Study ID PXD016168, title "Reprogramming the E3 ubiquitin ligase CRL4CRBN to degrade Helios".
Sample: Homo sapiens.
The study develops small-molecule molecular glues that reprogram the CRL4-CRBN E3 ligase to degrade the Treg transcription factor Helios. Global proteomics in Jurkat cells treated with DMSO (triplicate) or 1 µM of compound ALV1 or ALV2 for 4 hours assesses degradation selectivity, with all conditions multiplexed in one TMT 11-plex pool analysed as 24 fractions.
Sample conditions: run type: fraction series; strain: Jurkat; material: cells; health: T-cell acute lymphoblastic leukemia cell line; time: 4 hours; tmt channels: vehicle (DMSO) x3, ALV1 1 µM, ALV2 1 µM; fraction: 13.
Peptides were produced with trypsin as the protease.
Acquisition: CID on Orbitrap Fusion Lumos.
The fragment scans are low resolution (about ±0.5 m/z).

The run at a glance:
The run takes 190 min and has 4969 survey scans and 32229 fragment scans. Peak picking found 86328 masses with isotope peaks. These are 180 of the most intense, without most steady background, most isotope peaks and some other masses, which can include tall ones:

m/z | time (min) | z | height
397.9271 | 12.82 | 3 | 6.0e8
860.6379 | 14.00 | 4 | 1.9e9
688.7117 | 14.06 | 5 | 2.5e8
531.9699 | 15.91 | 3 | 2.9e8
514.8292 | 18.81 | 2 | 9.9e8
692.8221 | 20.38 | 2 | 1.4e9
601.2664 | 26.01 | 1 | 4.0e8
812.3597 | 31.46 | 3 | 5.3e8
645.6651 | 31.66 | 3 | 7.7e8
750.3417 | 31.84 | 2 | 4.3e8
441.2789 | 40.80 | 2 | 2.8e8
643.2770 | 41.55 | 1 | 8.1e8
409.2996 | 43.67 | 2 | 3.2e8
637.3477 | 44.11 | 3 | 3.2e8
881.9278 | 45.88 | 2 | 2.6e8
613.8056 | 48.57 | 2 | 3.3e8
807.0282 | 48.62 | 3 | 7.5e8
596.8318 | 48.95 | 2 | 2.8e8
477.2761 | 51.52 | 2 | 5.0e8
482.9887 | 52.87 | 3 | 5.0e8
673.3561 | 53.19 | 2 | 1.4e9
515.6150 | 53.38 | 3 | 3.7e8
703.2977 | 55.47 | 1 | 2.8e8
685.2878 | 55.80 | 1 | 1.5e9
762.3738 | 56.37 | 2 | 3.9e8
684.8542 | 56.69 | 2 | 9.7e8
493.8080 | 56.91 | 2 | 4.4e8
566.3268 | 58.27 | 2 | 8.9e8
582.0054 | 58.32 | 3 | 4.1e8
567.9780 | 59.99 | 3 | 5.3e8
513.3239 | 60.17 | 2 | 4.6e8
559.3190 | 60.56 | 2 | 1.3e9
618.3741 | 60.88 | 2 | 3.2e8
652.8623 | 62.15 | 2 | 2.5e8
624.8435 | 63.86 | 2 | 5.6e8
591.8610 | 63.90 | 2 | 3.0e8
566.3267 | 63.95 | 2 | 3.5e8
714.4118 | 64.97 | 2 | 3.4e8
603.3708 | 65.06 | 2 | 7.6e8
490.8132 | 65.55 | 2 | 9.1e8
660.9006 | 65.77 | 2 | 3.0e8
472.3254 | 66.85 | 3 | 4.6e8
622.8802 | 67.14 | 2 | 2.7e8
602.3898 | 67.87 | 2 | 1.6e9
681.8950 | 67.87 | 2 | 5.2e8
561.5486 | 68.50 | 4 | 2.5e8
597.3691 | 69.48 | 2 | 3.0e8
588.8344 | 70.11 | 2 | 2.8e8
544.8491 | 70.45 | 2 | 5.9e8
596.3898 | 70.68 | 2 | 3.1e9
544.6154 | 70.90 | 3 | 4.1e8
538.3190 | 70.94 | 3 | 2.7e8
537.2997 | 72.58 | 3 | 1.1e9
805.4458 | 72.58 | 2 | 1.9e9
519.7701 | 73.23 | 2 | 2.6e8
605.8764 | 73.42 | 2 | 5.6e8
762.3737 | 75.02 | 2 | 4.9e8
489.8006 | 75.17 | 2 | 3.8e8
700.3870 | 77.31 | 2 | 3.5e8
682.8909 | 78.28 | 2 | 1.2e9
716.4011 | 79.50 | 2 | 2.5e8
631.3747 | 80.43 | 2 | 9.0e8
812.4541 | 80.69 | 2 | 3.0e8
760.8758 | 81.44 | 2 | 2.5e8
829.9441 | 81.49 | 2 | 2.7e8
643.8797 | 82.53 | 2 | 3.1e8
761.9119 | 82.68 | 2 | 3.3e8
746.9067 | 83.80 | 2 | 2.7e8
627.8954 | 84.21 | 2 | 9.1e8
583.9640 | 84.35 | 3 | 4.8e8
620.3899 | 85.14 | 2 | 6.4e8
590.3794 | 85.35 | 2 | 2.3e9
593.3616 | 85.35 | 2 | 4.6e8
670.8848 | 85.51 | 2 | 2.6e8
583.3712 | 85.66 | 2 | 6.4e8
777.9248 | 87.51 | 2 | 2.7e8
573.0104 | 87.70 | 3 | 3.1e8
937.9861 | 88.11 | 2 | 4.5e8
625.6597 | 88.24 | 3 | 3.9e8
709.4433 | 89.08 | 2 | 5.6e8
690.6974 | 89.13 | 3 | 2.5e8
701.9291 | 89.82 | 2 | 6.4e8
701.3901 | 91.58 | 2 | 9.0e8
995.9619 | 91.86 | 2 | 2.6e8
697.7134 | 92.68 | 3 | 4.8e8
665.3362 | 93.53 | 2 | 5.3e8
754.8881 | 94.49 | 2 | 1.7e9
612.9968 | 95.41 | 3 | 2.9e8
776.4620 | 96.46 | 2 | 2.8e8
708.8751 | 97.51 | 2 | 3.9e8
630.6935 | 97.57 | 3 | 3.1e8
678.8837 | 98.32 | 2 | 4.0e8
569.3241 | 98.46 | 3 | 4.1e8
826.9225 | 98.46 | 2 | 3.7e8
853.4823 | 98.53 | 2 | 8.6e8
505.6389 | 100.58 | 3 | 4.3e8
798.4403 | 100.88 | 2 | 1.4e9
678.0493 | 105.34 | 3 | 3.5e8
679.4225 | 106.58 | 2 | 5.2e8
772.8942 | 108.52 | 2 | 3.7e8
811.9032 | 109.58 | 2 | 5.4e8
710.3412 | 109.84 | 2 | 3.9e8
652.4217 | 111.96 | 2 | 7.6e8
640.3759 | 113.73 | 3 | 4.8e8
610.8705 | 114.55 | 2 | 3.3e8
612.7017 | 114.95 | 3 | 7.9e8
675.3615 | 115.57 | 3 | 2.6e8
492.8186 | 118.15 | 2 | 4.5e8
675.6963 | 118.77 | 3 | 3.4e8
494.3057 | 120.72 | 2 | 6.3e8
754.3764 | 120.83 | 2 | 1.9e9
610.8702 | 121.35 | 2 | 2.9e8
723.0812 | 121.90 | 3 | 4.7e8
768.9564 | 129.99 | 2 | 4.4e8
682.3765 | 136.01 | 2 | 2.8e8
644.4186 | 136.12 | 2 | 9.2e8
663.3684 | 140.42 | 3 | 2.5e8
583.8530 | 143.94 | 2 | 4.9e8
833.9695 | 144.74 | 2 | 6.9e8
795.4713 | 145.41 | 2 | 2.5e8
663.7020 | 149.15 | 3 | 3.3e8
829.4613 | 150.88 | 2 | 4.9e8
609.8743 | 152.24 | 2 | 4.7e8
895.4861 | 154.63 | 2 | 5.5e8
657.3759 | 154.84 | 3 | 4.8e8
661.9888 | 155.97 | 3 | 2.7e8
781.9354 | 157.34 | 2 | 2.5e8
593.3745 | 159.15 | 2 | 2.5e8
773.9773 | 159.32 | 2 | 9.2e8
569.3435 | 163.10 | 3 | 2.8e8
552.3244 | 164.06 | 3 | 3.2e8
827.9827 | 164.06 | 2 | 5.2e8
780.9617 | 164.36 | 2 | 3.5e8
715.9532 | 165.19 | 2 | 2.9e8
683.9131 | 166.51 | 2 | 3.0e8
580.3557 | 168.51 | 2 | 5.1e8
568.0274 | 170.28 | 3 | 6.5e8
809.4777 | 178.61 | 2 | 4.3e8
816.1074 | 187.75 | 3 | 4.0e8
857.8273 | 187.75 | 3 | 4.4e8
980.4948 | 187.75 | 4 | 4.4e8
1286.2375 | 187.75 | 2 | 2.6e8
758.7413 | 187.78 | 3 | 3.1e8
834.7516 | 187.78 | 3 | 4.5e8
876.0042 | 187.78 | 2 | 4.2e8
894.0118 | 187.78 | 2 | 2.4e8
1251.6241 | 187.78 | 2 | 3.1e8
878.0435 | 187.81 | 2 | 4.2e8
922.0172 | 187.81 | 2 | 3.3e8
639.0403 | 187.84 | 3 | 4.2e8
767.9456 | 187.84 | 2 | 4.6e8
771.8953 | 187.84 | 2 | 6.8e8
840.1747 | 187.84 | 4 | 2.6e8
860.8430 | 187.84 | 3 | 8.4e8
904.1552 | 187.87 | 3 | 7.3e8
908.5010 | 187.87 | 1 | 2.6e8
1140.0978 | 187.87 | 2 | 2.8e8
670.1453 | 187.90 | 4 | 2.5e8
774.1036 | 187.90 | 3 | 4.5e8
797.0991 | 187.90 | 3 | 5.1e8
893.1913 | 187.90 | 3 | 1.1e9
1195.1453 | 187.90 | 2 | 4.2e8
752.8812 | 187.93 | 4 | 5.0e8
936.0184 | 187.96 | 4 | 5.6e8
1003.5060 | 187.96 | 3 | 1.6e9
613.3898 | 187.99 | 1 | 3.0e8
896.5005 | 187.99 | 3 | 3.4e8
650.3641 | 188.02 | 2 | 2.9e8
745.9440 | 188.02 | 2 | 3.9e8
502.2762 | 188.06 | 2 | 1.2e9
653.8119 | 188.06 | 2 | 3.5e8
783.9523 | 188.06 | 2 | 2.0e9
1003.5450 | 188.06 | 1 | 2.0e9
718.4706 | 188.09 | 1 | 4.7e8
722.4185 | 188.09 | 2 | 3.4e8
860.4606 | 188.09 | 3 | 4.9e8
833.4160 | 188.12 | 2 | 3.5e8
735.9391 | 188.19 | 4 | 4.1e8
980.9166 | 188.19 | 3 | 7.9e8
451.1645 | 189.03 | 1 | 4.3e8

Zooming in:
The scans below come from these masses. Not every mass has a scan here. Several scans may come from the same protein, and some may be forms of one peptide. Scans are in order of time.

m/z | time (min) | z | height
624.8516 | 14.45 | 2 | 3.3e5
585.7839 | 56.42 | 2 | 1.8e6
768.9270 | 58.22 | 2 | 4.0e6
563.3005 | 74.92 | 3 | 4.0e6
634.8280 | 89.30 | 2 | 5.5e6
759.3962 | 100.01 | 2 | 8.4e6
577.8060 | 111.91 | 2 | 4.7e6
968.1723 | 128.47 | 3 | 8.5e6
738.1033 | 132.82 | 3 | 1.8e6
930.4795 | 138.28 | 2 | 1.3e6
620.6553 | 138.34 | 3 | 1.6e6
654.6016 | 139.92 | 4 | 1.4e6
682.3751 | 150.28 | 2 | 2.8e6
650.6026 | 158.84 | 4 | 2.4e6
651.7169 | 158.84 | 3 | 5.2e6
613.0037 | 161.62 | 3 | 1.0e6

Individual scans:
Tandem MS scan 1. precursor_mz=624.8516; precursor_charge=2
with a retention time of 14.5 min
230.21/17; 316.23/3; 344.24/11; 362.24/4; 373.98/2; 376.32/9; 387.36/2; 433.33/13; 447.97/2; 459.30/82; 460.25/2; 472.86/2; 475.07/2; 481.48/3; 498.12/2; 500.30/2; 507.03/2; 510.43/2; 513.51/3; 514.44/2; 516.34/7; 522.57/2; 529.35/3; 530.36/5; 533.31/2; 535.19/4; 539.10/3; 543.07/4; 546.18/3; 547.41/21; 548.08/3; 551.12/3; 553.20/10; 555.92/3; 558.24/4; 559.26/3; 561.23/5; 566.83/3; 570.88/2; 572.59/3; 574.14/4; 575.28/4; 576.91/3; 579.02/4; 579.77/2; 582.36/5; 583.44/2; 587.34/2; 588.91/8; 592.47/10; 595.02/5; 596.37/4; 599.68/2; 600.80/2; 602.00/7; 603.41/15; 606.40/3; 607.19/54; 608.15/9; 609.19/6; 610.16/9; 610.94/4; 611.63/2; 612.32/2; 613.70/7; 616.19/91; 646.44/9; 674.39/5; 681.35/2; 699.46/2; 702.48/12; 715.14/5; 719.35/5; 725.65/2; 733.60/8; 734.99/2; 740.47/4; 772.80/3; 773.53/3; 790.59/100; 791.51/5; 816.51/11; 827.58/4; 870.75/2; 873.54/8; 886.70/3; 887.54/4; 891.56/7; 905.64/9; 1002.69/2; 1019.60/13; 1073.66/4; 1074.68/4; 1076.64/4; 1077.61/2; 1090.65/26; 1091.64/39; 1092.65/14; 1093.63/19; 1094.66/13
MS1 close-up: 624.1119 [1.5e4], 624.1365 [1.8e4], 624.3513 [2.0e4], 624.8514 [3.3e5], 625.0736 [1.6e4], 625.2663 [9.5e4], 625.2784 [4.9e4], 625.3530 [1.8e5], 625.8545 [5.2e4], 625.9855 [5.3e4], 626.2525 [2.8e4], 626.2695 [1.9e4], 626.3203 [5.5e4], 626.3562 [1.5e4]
Peak assignments: 376.32 y1 +K(tmt); 433.33 y2 +G; 547.41 y3 +N; 646.44 y4 +V; 733.60 y5 +S; 790.59 y6 +G; 905.64 y7 +D; 344.24 b1 +(tmt)-N; 459.30 b2 +D; 516.34 b3 +G; 603.41 b4 +S; 702.48 b5 +V; 816.51 b6 +N; 873.54 b7 +G; 530.36 y3-NH3; 773.53 y6-NH3; 887.54 y7-H2O; 316.23 a1; 616.19 precursor-H2O++; 460.25 b2 M+1; 791.51 y6 M+1
Candidate peptides:
  (tmt)-NDGSVNGK(tmt): 99%
From: Tubulin-folding cofactor B (TBCB, Q99426)

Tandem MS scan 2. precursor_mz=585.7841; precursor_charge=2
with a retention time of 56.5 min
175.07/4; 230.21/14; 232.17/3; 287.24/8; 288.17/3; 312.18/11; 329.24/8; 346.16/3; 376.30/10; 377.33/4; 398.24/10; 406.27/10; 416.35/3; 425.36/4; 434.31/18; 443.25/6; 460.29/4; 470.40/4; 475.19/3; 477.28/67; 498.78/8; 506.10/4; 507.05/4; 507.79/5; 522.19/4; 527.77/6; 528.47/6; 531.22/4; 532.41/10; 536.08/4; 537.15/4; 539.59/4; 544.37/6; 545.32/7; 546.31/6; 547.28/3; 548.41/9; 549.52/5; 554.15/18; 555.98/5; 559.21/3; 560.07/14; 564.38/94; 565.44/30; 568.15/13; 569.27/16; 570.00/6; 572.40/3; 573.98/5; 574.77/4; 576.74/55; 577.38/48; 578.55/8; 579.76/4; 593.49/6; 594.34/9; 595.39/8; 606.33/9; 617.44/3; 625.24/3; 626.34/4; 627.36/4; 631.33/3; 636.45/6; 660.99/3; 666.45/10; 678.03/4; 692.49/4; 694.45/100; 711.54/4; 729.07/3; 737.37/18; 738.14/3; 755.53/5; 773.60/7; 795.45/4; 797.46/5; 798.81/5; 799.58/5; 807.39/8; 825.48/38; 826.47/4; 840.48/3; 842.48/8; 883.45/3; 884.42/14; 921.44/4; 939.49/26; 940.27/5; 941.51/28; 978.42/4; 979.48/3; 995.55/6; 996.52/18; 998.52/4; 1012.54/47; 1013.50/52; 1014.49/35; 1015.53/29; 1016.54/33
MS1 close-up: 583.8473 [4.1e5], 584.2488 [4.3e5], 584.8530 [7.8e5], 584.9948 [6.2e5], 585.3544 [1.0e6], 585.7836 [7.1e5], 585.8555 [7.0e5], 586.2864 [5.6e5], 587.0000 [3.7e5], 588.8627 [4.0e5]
Peak assignments: 232.17 y2 +GR; 346.16 y3 +N; 477.28 y4 +M; 606.33 y5 +E; 737.37 y6 +M; 884.42 y7 +F; 287.24 b1 +(tmt)-G; 434.31 b2 +F; 694.45 b4 +ME; 825.48 b5 +M; 939.49 b6 +N; 996.52 b7 +G; 329.24 y3-NH3; 460.29 y4-NH3; 416.35 b2-H2O; 807.39 b5-H2O; 921.44 b6-H2O; 978.42 b7-H2O; 406.27 a2; 666.45 a4; 797.46 a5; 576.74 precursor-H2O++; 826.47 b5 M+1
Candidate peptides:
  (tmt)-GFMEMNGR: 99%
From: Lipid droplet-regulating VLDL assembly factor AUP1 (AUP1, Q9Y679)

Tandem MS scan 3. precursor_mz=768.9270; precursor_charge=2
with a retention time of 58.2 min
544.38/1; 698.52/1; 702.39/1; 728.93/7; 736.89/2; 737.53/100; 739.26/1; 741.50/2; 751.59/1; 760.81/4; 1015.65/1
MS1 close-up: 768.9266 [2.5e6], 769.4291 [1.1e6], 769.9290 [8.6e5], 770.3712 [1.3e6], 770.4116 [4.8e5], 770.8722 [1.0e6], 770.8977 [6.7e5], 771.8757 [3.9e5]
Peak assignments: 760.81 precursor-NH3++
Candidate peptides:
  (tmt)-NNSLNELM(ox)K(tmt): 60%
From: Protein strawberry notch homolog 1 (SBNO1, A3KN83), if the peptide is right

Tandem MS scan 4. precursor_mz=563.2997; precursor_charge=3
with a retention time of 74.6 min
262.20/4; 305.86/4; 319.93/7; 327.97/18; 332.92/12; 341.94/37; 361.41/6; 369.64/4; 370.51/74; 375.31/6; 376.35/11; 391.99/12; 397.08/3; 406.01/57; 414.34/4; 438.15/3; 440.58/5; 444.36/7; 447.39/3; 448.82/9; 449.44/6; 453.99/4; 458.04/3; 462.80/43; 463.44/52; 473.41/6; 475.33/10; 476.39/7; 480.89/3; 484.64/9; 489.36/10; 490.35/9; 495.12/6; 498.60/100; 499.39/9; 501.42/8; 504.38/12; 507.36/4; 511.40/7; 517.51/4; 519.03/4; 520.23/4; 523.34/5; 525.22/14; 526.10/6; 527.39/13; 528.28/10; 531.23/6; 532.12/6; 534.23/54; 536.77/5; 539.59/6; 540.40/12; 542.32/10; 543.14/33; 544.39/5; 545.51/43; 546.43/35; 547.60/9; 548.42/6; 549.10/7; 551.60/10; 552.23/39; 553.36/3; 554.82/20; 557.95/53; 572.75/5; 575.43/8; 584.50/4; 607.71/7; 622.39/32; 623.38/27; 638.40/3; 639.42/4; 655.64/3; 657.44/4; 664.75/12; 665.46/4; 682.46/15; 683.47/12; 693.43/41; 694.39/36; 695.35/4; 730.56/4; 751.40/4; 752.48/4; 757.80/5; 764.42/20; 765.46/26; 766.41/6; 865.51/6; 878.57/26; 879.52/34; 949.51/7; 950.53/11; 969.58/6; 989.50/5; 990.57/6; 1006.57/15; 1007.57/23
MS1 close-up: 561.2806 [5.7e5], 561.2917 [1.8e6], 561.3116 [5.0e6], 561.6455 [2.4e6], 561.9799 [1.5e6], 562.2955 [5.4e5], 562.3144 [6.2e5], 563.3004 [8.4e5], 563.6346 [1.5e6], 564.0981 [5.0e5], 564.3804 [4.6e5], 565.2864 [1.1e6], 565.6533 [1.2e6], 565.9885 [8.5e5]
Peak assignments: 475.33 y3 +NWR; 622.39 y4 +F; 693.43 y5 +A; 764.42 y6 +A; 878.57 y7 +N; 949.51 y8 +A; 1006.57 y9 +G; 444.36 b2 +(tmt)-TL; 545.51 b3 +T; 682.46 b4 +H; 341.94 b4++; 370.51 b5++ +G; 406.01 b6++ +A; 462.80 b7++ +N; 498.60 b8++ +A; 534.23 b9++ +A; 664.75 b11++ +FN; 527.39 b3-H2O; 489.36 b8-H2O++
Candidate peptides:
  (tmt)-TLTHGANAAFNWR: 99%
From: Ubiquitin-associated and SH3 domain-containing protein A (UBASH3A, P57075)

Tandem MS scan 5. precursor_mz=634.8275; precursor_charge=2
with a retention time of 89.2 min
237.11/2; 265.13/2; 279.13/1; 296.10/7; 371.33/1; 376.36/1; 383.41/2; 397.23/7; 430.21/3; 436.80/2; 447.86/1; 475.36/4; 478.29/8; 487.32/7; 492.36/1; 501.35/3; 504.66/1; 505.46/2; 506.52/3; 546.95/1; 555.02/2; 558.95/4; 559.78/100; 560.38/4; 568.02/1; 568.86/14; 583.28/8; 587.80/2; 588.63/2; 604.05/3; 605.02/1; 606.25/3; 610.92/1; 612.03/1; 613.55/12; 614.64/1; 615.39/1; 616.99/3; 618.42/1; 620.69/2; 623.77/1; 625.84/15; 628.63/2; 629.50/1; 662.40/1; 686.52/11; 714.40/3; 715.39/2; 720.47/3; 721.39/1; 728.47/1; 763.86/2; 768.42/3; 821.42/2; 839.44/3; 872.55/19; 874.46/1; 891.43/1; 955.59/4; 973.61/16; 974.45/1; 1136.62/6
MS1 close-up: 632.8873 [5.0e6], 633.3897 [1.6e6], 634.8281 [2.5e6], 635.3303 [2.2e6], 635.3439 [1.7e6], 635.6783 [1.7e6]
Peak assignments: 296.10 y2 +YN; 397.23 y3 +T; 583.28 y4 +W; 768.42 y7 +GGA; 839.44 y8 +A; 430.21 b2 +(tmt)-TV; 501.35 b3 +A; 686.52 b6 +GGA; 872.55 b7 +W; 973.61 b8 +T; 1136.62 b9 +Y; 955.59 b8-H2O; 625.84 precursor-H2O++; 974.45 b8 M+1
Candidate peptides:
  (tmt)-TVAGGAWTYN: 99%
From: Large ribosomal subunit protein eL43 (RPL37A, P61513)

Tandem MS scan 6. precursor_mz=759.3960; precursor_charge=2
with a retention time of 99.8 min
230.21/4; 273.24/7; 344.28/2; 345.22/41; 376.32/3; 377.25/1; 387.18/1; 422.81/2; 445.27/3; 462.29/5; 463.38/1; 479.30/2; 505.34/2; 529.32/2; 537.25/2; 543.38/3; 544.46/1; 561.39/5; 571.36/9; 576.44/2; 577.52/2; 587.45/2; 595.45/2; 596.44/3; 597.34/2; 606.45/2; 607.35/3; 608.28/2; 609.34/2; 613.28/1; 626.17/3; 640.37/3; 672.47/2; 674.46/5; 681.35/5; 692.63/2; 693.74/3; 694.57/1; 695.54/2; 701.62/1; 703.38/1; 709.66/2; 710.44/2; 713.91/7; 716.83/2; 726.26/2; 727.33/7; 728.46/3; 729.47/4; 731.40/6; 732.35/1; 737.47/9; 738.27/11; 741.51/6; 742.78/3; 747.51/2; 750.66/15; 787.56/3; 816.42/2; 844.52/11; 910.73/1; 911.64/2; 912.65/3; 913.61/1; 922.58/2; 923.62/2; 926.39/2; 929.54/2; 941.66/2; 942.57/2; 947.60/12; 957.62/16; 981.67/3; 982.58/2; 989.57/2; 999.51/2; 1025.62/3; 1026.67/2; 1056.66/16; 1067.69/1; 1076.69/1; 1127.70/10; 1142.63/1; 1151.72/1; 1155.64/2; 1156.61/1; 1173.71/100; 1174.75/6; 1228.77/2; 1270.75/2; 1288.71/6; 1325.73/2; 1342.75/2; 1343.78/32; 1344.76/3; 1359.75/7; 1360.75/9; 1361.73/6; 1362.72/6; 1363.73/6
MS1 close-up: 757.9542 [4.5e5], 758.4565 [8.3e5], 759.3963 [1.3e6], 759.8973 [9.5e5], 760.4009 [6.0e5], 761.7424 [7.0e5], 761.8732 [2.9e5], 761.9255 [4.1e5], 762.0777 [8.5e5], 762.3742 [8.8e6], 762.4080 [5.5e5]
Peak assignments: 462.29 y4; 561.39 y5 +V; 674.46 y6 +L; 787.56 y7 +L; 947.60 y8 +C(cam); 1173.71 y10 +PE; 587.45 y10++; 345.22 b1 +(tmt)-D; 571.36 b3 +PE; 731.40 b4 +C(cam); 844.52 b5 +L; 957.62 b6 +L; 1056.66 b7 +V; 1127.70 b8 +A; 1343.78 b10 +TD; 273.24 y2-NH3; 445.27 y4-NH3; 750.66 precursor-H2O++; 463.38 y4 M+1; 732.35 b4 M+1; 1174.75 y10 M+1; 1344.76 b10 M+1
Candidate peptides:
  (tmt)-DPEC(cam)LLVATDR: 99%
From: Chronophin (PDXP, Q96GD0)

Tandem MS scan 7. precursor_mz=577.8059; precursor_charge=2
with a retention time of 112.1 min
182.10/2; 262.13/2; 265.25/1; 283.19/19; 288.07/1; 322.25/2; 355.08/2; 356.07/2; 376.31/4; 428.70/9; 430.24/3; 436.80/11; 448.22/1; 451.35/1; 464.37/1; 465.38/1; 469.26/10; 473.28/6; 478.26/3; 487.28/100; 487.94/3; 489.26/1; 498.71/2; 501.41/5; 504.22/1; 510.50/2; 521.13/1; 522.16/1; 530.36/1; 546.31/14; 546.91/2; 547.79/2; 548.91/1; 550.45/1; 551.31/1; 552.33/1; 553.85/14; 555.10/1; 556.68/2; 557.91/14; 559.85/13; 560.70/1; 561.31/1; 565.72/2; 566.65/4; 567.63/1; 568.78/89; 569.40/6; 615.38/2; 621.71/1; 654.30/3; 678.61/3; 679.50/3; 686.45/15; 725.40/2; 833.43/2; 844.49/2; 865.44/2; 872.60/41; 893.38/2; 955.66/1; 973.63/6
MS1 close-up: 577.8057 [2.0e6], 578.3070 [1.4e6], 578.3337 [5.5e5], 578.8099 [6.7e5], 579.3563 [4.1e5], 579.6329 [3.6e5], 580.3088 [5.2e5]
Relative to scan 5, this peptide measures about 114.04 Da lighter. The peaks in common include scan 5's b2, b3, b6, b7 and b8. Moved by the same mass: that scan's y2 to 182.10 (y1 here), y3 to 283.19 (y2 here), y4 to 469.26 (y3 here), y7 to 654.30 (y6 here), y8 to 725.40 (y7 here).
Peak assignments: 182.10 y1 +Y; 283.19 y2 +T; 469.26 y3 +W; 654.30 y6 +GGA; 725.40 y7 +A; 430.24 b2 +(tmt)-TV; 501.41 b3 +A; 686.45 b6 +GGA; 872.60 b7 +W; 973.63 b8 +T; 473.28 a3; 844.49 a7; 568.78 precursor-H2O++
Candidate peptides:
  (tmt)-TVAGGAWTY: 99%
From: Large ribosomal subunit protein eL43 (RPL37A, P61513)

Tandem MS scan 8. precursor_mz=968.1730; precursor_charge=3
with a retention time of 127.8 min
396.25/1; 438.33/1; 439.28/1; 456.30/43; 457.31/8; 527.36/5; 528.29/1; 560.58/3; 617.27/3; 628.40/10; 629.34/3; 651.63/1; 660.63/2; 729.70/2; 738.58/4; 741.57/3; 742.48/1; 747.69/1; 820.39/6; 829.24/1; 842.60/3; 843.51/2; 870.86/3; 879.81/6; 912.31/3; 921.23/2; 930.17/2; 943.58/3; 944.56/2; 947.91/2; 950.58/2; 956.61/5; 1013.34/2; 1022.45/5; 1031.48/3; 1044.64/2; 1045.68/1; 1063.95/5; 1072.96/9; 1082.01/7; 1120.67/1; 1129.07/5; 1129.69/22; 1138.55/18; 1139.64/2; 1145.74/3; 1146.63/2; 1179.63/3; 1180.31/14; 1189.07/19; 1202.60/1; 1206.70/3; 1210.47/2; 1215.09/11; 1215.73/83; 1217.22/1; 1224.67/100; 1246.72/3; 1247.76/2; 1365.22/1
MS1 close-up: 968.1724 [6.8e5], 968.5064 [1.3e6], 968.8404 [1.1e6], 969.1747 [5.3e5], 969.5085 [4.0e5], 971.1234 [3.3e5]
Peak assignments: 456.30 y4; 527.36 y5 +A; 628.40 y6 +T; 741.57 y7 +I; 842.60 y8 +T; 943.58 y9 +T; 1044.64 y10 +T; 1145.74 y11 +T; 1246.72 y12 +T; 560.58 b8++; 1138.55 b19++; 1189.07 b20++ +T; 738.58 b12-H2O++; 1179.63 b20-H2O++; 1215.09 b21-H2O++; 1072.96 b18-H2O++ or b18-NH3++; 457.31 y4 M+1; 528.29 y5 M+1; 629.34 y6 M+1; 742.48 y7 M+1; 843.51 y8 M+1; 944.56 y9 M+1; 1045.68 y10 M+1; 1146.63 y11 M+1; 1247.76 y12 M+1
Candidate peptides:
  (tmt)-PAHLLQDDISSSYTTTTTITAPPSR: 99%
From: Stearoyl-CoA desaturase (SCD, O00767)

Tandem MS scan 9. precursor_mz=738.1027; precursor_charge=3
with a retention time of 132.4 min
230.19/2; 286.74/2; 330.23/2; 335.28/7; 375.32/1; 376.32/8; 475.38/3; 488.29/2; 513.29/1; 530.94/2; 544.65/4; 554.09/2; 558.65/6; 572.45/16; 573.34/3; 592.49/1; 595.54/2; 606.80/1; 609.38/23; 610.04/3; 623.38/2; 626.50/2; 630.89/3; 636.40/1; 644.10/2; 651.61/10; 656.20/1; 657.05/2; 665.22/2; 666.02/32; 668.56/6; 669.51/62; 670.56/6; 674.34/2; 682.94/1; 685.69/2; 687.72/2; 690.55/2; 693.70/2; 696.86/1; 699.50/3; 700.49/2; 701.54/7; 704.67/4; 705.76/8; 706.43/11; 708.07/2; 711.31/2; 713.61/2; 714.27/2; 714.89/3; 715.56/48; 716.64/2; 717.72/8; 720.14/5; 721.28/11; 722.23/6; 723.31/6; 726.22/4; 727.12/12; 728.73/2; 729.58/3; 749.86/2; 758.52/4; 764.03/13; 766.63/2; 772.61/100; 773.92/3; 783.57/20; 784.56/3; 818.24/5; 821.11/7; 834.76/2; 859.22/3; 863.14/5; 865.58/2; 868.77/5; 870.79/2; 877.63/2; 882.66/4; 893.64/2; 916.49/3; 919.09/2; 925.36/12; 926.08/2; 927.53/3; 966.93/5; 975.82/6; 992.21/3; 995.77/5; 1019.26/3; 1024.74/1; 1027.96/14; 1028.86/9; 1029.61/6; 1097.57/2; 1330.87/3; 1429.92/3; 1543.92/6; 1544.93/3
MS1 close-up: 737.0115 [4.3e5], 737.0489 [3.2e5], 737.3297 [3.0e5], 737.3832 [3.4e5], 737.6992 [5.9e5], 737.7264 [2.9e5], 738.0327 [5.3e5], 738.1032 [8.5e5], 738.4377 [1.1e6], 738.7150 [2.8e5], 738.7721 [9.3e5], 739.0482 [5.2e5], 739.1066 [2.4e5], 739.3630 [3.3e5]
Peak assignments: 376.32 y1 +K(tmt); 475.38 y2 +V; 572.45 y3 +P; 669.51 y4 +P; 335.28 y4++; 783.57 y5 +N; 882.66 y6 +V; 995.77 y7 +L; 863.14 y11++; 927.53 y12++ +E; 488.29 b2 +(tmt)-EE; 609.38 b6++; 1330.87 b7 +L; 666.02 b7++; 1429.92 b8 +V; 715.56 b8++; 1543.92 b9 +N; 772.61 b9++; 821.11 b10++ +P; 651.61 y4-H2O; 706.43 b8-H2O++; 573.34 y3 M+1; 670.56 y4 M+1; 784.56 y5 M+1; 1544.93 b9 M+1
Candidate peptides:
  (tmt)-EEGK(tmt)WELVNPPVK(tmt): 99%
From: Ubiquitin-associated and SH3 domain-containing protein A (UBASH3A, P57075)

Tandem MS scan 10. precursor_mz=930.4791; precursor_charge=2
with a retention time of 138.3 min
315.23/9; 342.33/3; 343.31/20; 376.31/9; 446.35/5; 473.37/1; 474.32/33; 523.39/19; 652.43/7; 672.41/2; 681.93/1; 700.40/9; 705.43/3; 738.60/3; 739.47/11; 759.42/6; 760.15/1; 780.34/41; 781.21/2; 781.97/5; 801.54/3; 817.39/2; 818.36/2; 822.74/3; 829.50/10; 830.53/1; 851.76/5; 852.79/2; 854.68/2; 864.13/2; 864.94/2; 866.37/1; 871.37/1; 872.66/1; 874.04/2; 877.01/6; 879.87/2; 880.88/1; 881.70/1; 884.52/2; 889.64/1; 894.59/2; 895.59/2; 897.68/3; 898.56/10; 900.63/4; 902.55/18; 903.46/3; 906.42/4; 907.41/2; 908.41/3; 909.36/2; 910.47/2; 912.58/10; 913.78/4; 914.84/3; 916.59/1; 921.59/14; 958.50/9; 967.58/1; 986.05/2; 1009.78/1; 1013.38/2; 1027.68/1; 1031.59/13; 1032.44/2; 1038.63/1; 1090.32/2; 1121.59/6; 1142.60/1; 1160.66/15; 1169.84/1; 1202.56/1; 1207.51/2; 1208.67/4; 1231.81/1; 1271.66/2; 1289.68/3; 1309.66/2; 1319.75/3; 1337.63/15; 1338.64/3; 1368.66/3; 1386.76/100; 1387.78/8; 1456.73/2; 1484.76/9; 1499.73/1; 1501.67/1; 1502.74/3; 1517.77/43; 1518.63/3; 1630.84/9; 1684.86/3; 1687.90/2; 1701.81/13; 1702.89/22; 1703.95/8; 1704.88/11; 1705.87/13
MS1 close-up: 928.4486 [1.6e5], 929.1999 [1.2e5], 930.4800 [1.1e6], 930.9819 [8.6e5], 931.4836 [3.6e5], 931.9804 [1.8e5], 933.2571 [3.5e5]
Peak assignments: 376.31 y1 +K(tmt); 523.39 y2 +F; 652.43 y3 +E; 739.47 y4 +S; 902.55 y5 +Y; 1031.59 y6 +E; 1160.66 y7 +E; 1289.68 y8 +E; 1386.76 y9 +P; 1517.77 y10 +M; 759.42 y10++; 343.31 b1 +(tmt)-I; 474.32 b2 +M; 700.40 b4 +PE; 829.50 b5 +E; 958.50 b6 +E; 1121.59 b7 +Y; 1208.67 b8 +S; 1337.63 b9 +E; 1484.76 b10 +F; 1368.66 y9-H2O; 1319.75 b9-H2O; 315.23 a1; 446.35 a2; 801.54 a5; 1456.73 a10; 921.59 precursor-H2O++; 830.53 b5 M+1; 903.46 y5 M+1; 1032.44 y6 M+1; 1338.64 b9 M+1; 1387.78 y9 M+1; 1518.63 y10 M+1
Candidate peptides:
  (tmt)-IMPEEEYSEFK(tmt): 99%
From: Ras GTPase-activating protein 1 (RASA1, P20936)

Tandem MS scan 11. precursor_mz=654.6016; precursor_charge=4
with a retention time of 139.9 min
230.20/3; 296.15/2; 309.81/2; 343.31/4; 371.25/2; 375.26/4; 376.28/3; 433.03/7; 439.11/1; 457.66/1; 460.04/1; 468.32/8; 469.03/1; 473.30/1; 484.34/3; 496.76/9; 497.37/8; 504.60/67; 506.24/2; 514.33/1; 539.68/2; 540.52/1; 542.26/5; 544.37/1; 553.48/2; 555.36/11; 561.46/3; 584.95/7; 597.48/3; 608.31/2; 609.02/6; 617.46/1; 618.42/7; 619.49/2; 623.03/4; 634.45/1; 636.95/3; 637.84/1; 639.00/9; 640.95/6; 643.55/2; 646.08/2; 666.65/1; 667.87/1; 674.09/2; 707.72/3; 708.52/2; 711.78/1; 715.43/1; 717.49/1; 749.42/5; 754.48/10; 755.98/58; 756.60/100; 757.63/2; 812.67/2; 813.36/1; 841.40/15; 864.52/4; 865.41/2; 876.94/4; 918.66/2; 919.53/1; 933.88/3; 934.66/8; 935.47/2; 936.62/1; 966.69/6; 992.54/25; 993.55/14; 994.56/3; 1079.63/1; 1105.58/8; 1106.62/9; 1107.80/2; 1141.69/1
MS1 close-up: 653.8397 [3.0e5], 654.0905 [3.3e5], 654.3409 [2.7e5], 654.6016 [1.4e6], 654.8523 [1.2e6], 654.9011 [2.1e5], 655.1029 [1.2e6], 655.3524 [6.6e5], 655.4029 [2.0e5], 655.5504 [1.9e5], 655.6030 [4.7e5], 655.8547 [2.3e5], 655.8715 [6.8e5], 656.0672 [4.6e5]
Peak assignments: 371.25 y3 +PVR; 484.34 y4 +I; 597.48 y5 +I; 608.31 y10++; 755.98 y13++ +PVV; 504.60 y13+++; 812.67 y14++ +L; 841.40 y15++ +G; 618.42 b3 +(tmt)-QM(ox)L; 749.42 b4 +M; 864.52 b5 +D; 992.54 b7 +AG; 496.76 b7++; 1105.58 b8 +L; 555.36 y15-H2O+++ or y15-NH3+++; 619.49 b3 M+1; 865.41 b5 M+1; 993.55 b7 M+1
Candidate peptides:
  (tmt)-QM(ox)LMDAGLPVVHC(cam)PSHIIPVR: 90%
  (tmt)-QMLM(ox)DAGLPVVHC(cam)PSHIIPVR: 5%
These differ only in where the modification sits.
From: 5-aminolevulinate synthase, non-specific, mitochondrial (ALAS1, P13196)

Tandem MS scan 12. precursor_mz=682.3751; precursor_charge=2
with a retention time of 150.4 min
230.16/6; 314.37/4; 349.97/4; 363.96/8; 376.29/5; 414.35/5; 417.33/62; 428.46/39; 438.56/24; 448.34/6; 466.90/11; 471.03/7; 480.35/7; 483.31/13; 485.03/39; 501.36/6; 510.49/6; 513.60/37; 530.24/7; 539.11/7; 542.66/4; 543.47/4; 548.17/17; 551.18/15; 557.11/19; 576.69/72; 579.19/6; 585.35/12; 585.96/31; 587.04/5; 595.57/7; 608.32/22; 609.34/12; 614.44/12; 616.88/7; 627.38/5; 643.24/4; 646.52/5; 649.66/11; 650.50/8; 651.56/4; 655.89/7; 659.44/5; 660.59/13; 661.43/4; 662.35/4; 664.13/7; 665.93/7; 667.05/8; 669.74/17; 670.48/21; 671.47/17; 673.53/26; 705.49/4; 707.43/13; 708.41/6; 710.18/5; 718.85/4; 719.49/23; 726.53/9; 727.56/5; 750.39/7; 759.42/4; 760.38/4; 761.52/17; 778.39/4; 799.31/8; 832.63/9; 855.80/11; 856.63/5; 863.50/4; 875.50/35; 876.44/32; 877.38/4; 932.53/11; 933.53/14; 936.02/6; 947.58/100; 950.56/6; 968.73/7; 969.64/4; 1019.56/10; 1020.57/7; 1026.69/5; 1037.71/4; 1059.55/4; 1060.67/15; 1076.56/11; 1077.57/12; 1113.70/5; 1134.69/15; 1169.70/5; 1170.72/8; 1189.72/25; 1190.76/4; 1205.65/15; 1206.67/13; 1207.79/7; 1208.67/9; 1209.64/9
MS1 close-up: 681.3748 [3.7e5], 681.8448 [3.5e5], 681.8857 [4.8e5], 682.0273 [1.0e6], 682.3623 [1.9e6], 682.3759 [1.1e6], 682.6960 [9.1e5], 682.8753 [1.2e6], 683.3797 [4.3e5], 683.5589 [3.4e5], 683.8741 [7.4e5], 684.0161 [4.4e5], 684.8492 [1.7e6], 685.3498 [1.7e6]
Peak assignments: 417.33 y3 +LER; 750.39 y6 +FAD; 863.50 y7 +L; 950.56 y8 +S; 1037.71 y9 +S; 414.35 b2 +(tmt)-PS; 501.36 b3 +S; 614.44 b4 +L; 761.52 b5 +F; 832.63 b6 +A; 947.58 b7 +D; 1060.67 b8 +L; 1189.72 b9 +E; 585.35 y5-H2O; 932.53 y8-H2O; 933.53 y8-NH3; 1019.56 y9-H2O; 483.31 b3-H2O; 673.53 precursor-H2O++; 1190.76 b9 M+1
Candidate peptides:
  (tmt)-PSSLFADLER: 99%
From: RNA-binding protein MEX3B (MEX3B, Q6ZN04)

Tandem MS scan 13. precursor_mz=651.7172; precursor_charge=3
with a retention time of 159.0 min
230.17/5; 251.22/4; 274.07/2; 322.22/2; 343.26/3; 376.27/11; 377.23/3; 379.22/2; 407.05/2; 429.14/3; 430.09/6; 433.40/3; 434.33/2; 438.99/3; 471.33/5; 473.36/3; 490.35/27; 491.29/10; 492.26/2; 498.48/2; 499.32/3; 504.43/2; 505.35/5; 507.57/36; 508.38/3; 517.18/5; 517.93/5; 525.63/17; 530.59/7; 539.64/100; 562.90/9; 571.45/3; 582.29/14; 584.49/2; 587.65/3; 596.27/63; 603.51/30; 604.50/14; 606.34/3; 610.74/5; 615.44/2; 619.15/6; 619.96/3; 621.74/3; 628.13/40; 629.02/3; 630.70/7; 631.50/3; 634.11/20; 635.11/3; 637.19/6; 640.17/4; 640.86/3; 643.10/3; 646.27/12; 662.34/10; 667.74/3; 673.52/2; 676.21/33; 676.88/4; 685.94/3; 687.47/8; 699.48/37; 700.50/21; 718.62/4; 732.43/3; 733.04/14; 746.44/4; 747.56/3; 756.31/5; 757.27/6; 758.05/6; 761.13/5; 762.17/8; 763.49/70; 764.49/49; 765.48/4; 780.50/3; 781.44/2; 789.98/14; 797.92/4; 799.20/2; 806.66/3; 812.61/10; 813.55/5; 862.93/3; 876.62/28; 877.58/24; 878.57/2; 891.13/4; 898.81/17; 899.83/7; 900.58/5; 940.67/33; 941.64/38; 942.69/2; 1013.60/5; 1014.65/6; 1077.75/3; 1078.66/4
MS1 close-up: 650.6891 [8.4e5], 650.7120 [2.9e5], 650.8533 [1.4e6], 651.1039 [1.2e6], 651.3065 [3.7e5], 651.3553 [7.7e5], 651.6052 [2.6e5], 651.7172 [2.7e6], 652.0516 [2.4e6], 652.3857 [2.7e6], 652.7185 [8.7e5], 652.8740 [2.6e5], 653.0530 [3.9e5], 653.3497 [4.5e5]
Peak assignments: 376.27 y1 +K(tmt); 490.35 y2 +N; 603.51 y3 +L; 763.49 y4 +C(cam); 876.62 y5 +L; 1013.60 y6 +H; 507.57 y6++; 628.13 y8++ +IQ; 343.26 b1 +(tmt)-L; 471.33 b2 +Q; 584.49 b3 +I; 699.48 b4 +D; 812.61 b5 +I; 940.67 b6 +Q; 1077.75 b7 +H; 539.64 b7++; 596.27 b8++ +L; 676.21 b9++ +C(cam); 473.36 y2-NH3; 377.23 y1 M+1; 491.29 y2 M+1; 604.50 y3 M+1; 700.50 b4 M+1; 813.55 b5 M+1
Candidate peptides:
  (tmt)-LQIDIQHLC(cam)LNK(tmt): 99%
From: tRNA:m(4)X modification enzyme TRM13 homolog (TRMT13, Q9NUP7)

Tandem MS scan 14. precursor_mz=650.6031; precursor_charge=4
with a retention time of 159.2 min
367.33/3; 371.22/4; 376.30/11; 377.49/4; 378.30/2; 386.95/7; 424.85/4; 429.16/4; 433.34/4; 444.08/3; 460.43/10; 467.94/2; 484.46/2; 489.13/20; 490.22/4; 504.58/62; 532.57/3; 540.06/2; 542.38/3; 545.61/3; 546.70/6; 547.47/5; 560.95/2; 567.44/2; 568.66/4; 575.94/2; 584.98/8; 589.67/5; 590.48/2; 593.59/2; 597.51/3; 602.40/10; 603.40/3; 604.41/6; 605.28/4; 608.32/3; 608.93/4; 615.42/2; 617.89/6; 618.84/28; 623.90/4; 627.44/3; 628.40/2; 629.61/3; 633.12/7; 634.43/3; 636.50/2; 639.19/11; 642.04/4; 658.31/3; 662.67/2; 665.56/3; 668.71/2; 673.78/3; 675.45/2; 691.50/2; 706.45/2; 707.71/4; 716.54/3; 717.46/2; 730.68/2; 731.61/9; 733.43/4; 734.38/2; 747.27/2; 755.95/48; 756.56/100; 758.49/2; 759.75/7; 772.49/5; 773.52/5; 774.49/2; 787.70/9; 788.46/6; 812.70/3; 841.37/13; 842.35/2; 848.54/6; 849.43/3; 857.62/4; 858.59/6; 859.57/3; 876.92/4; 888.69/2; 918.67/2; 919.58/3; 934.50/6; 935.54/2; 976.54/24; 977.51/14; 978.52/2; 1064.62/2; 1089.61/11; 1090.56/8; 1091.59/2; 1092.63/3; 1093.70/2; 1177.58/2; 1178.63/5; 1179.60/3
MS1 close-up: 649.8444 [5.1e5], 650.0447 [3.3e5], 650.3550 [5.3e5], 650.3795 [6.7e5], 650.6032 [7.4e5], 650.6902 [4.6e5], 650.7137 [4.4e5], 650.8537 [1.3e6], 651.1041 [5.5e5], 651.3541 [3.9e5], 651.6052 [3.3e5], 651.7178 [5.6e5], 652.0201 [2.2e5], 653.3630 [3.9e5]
Compared with scan 11, the neutral mass is about 15.99 Da lighter. The peaks in common include scan 11's y3, y4, y5, y10++, y13++ and y13+++. Moved by the same mass: scan 11's b3 to 602.40, b4 to 733.43, b5 to 848.54, b7 to 976.54, b8 to 1089.61.
Peak assignments: 371.22 y3 +PVR; 484.46 y4 +I; 597.51 y5 +I; 608.32 y10++; 755.95 y13++ +PVV; 504.58 y13+++; 602.40 b3 +(tmt)-QML; 733.43 b4 +M; 848.54 b5 +D; 919.58 b6 +A; 976.54 b7 +G; 1089.61 b8 +L; 841.37 b13++ or y15++; 603.40 b3 M+1; 734.38 b4 M+1; 849.43 b5 M+1; 977.51 b7 M+1; 1090.56 b8 M+1
Candidate peptides:
  (tmt)-QMLMDAGLPVVHC(cam)PSHIIPVR: 99%
From: 5-aminolevulinate synthase, non-specific, mitochondrial (ALAS1, P13196)

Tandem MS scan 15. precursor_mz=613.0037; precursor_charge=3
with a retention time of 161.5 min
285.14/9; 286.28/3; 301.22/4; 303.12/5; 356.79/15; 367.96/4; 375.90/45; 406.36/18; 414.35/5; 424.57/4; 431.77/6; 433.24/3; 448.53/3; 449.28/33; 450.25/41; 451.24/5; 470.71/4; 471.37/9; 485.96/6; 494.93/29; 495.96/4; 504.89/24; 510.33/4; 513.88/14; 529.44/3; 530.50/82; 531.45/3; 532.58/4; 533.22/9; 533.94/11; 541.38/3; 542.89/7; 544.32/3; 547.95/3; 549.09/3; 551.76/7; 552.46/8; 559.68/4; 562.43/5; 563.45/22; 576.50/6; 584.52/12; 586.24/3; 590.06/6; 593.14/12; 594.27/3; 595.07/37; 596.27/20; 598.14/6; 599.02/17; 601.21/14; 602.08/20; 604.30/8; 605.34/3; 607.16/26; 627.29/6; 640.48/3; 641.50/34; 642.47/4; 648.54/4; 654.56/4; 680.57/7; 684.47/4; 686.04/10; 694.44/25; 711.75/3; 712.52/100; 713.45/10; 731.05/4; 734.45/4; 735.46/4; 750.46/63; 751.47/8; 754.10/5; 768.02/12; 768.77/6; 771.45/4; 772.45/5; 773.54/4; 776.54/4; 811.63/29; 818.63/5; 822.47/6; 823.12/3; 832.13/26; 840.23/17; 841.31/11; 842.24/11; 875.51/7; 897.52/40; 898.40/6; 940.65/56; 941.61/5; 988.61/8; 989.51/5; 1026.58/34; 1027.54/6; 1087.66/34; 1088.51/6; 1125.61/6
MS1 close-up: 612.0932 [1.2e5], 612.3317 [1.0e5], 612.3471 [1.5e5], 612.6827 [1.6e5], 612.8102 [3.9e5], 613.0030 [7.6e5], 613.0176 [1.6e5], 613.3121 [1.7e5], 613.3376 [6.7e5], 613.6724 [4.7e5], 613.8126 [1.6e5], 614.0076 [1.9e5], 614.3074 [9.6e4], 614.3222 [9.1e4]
Peak assignments: 450.25 y3 +FQR; 750.46 y5 +HY; 897.52 y6 +F; 449.28 y6++; 1026.58 y7 +E; 513.88 y7++; 1125.61 y8 +V; 563.45 y8++; 599.02 y9++ +A; 301.22 b1 +(tmt)-A; 414.35 b2 +L; 471.37 b3 +G; 584.52 b4 +L; 641.50 b5 +G; 356.79 b6++ +A; 811.63 b7 +V; 406.36 b7++; 940.65 b8 +E; 1087.66 b9 +F; 768.02 b12++ +HYF; 832.13 b13++ +Q; 285.14 y2-H2O; 433.24 y3-NH3; 504.89 y7-H2O++; 375.90 y5++ or y8+++; 694.44 b11++ or b6-H2O; 712.52 b6 or y12++; 607.16 precursor-H2O+++; 451.24 y3 M+1; 642.47 b5 M+1; 751.47 y5 M+1; 898.40 y6 M+1; 941.61 b8 M+1; 1027.54 y7 M+1; 1088.51 b9 M+1
Candidate peptides:
  (tmt)-ALGLGAVEFHYFQR: 99%
From: tRNA:m(4)X modification enzyme TRM13 homolog (TRMT13, Q9NUP7)

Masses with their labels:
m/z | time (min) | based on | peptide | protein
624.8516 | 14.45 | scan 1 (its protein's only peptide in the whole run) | (tmt)-NDGSVNGK(tmt) | TBCB (rests on one peptide)
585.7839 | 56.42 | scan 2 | (tmt)-GFMEMNGR | AUP1
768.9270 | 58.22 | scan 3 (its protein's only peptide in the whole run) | (tmt)-NNSLNELM(ox)K(tmt) (uncertain) | SBNO1, if the peptide is right (rests on one peptide)
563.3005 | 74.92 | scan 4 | (tmt)-TLTHGANAAFNWR | UBASH3A
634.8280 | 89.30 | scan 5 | (tmt)-TVAGGAWTYN | RPL37A
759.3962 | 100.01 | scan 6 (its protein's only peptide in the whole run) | (tmt)-DPEC(cam)LLVATDR | PDXP (rests on one peptide)
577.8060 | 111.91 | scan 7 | (tmt)-TVAGGAWTY | RPL37A
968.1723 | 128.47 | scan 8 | (tmt)-PAHLLQDDISSSYTTTTTITAPPSR | SCD
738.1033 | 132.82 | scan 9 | (tmt)-EEGK(tmt)WELVNPPVK(tmt) | UBASH3A
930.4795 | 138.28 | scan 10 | (tmt)-IMPEEEYSEFK(tmt) | RASA1
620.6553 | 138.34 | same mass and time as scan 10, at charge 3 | (tmt)-IMPEEEYSEFK(tmt) | RASA1
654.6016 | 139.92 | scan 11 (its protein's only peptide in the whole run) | (tmt)-QM(ox)LMDAGLPVVHC(cam)PSHIIPVR (site uncertain) | ALAS1 (rests on one peptide)
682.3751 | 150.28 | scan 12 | (tmt)-PSSLFADLER | MEX3B
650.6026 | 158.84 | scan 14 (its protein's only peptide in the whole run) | (tmt)-QMLMDAGLPVVHC(cam)PSHIIPVR | ALAS1 (rests on one peptide)
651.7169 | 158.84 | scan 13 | (tmt)-LQIDIQHLC(cam)LNK(tmt) | TRMT13
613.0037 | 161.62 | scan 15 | (tmt)-ALGLGAVEFHYFQR | TRMT13

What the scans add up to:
- Scans 4 and 9: 2 peptides of Ubiquitin-associated and SH3 domain-containing protein A (UBASH3A, P57075). These scans cover residues 630-655 of its 661 residues.
- Scans 5 and 7: 2 peptides of Large ribosomal subunit protein eL43 (RPL37A, P61513). These scans cover residues 63-72 of its 92 residues.
- Scans 13 and 15: 2 peptides of tRNA:m(4)X modification enzyme TRM13 homolog (TRMT13, Q9NUP7). These scans cover residues 238-249 and 353-366 of its 481 residues.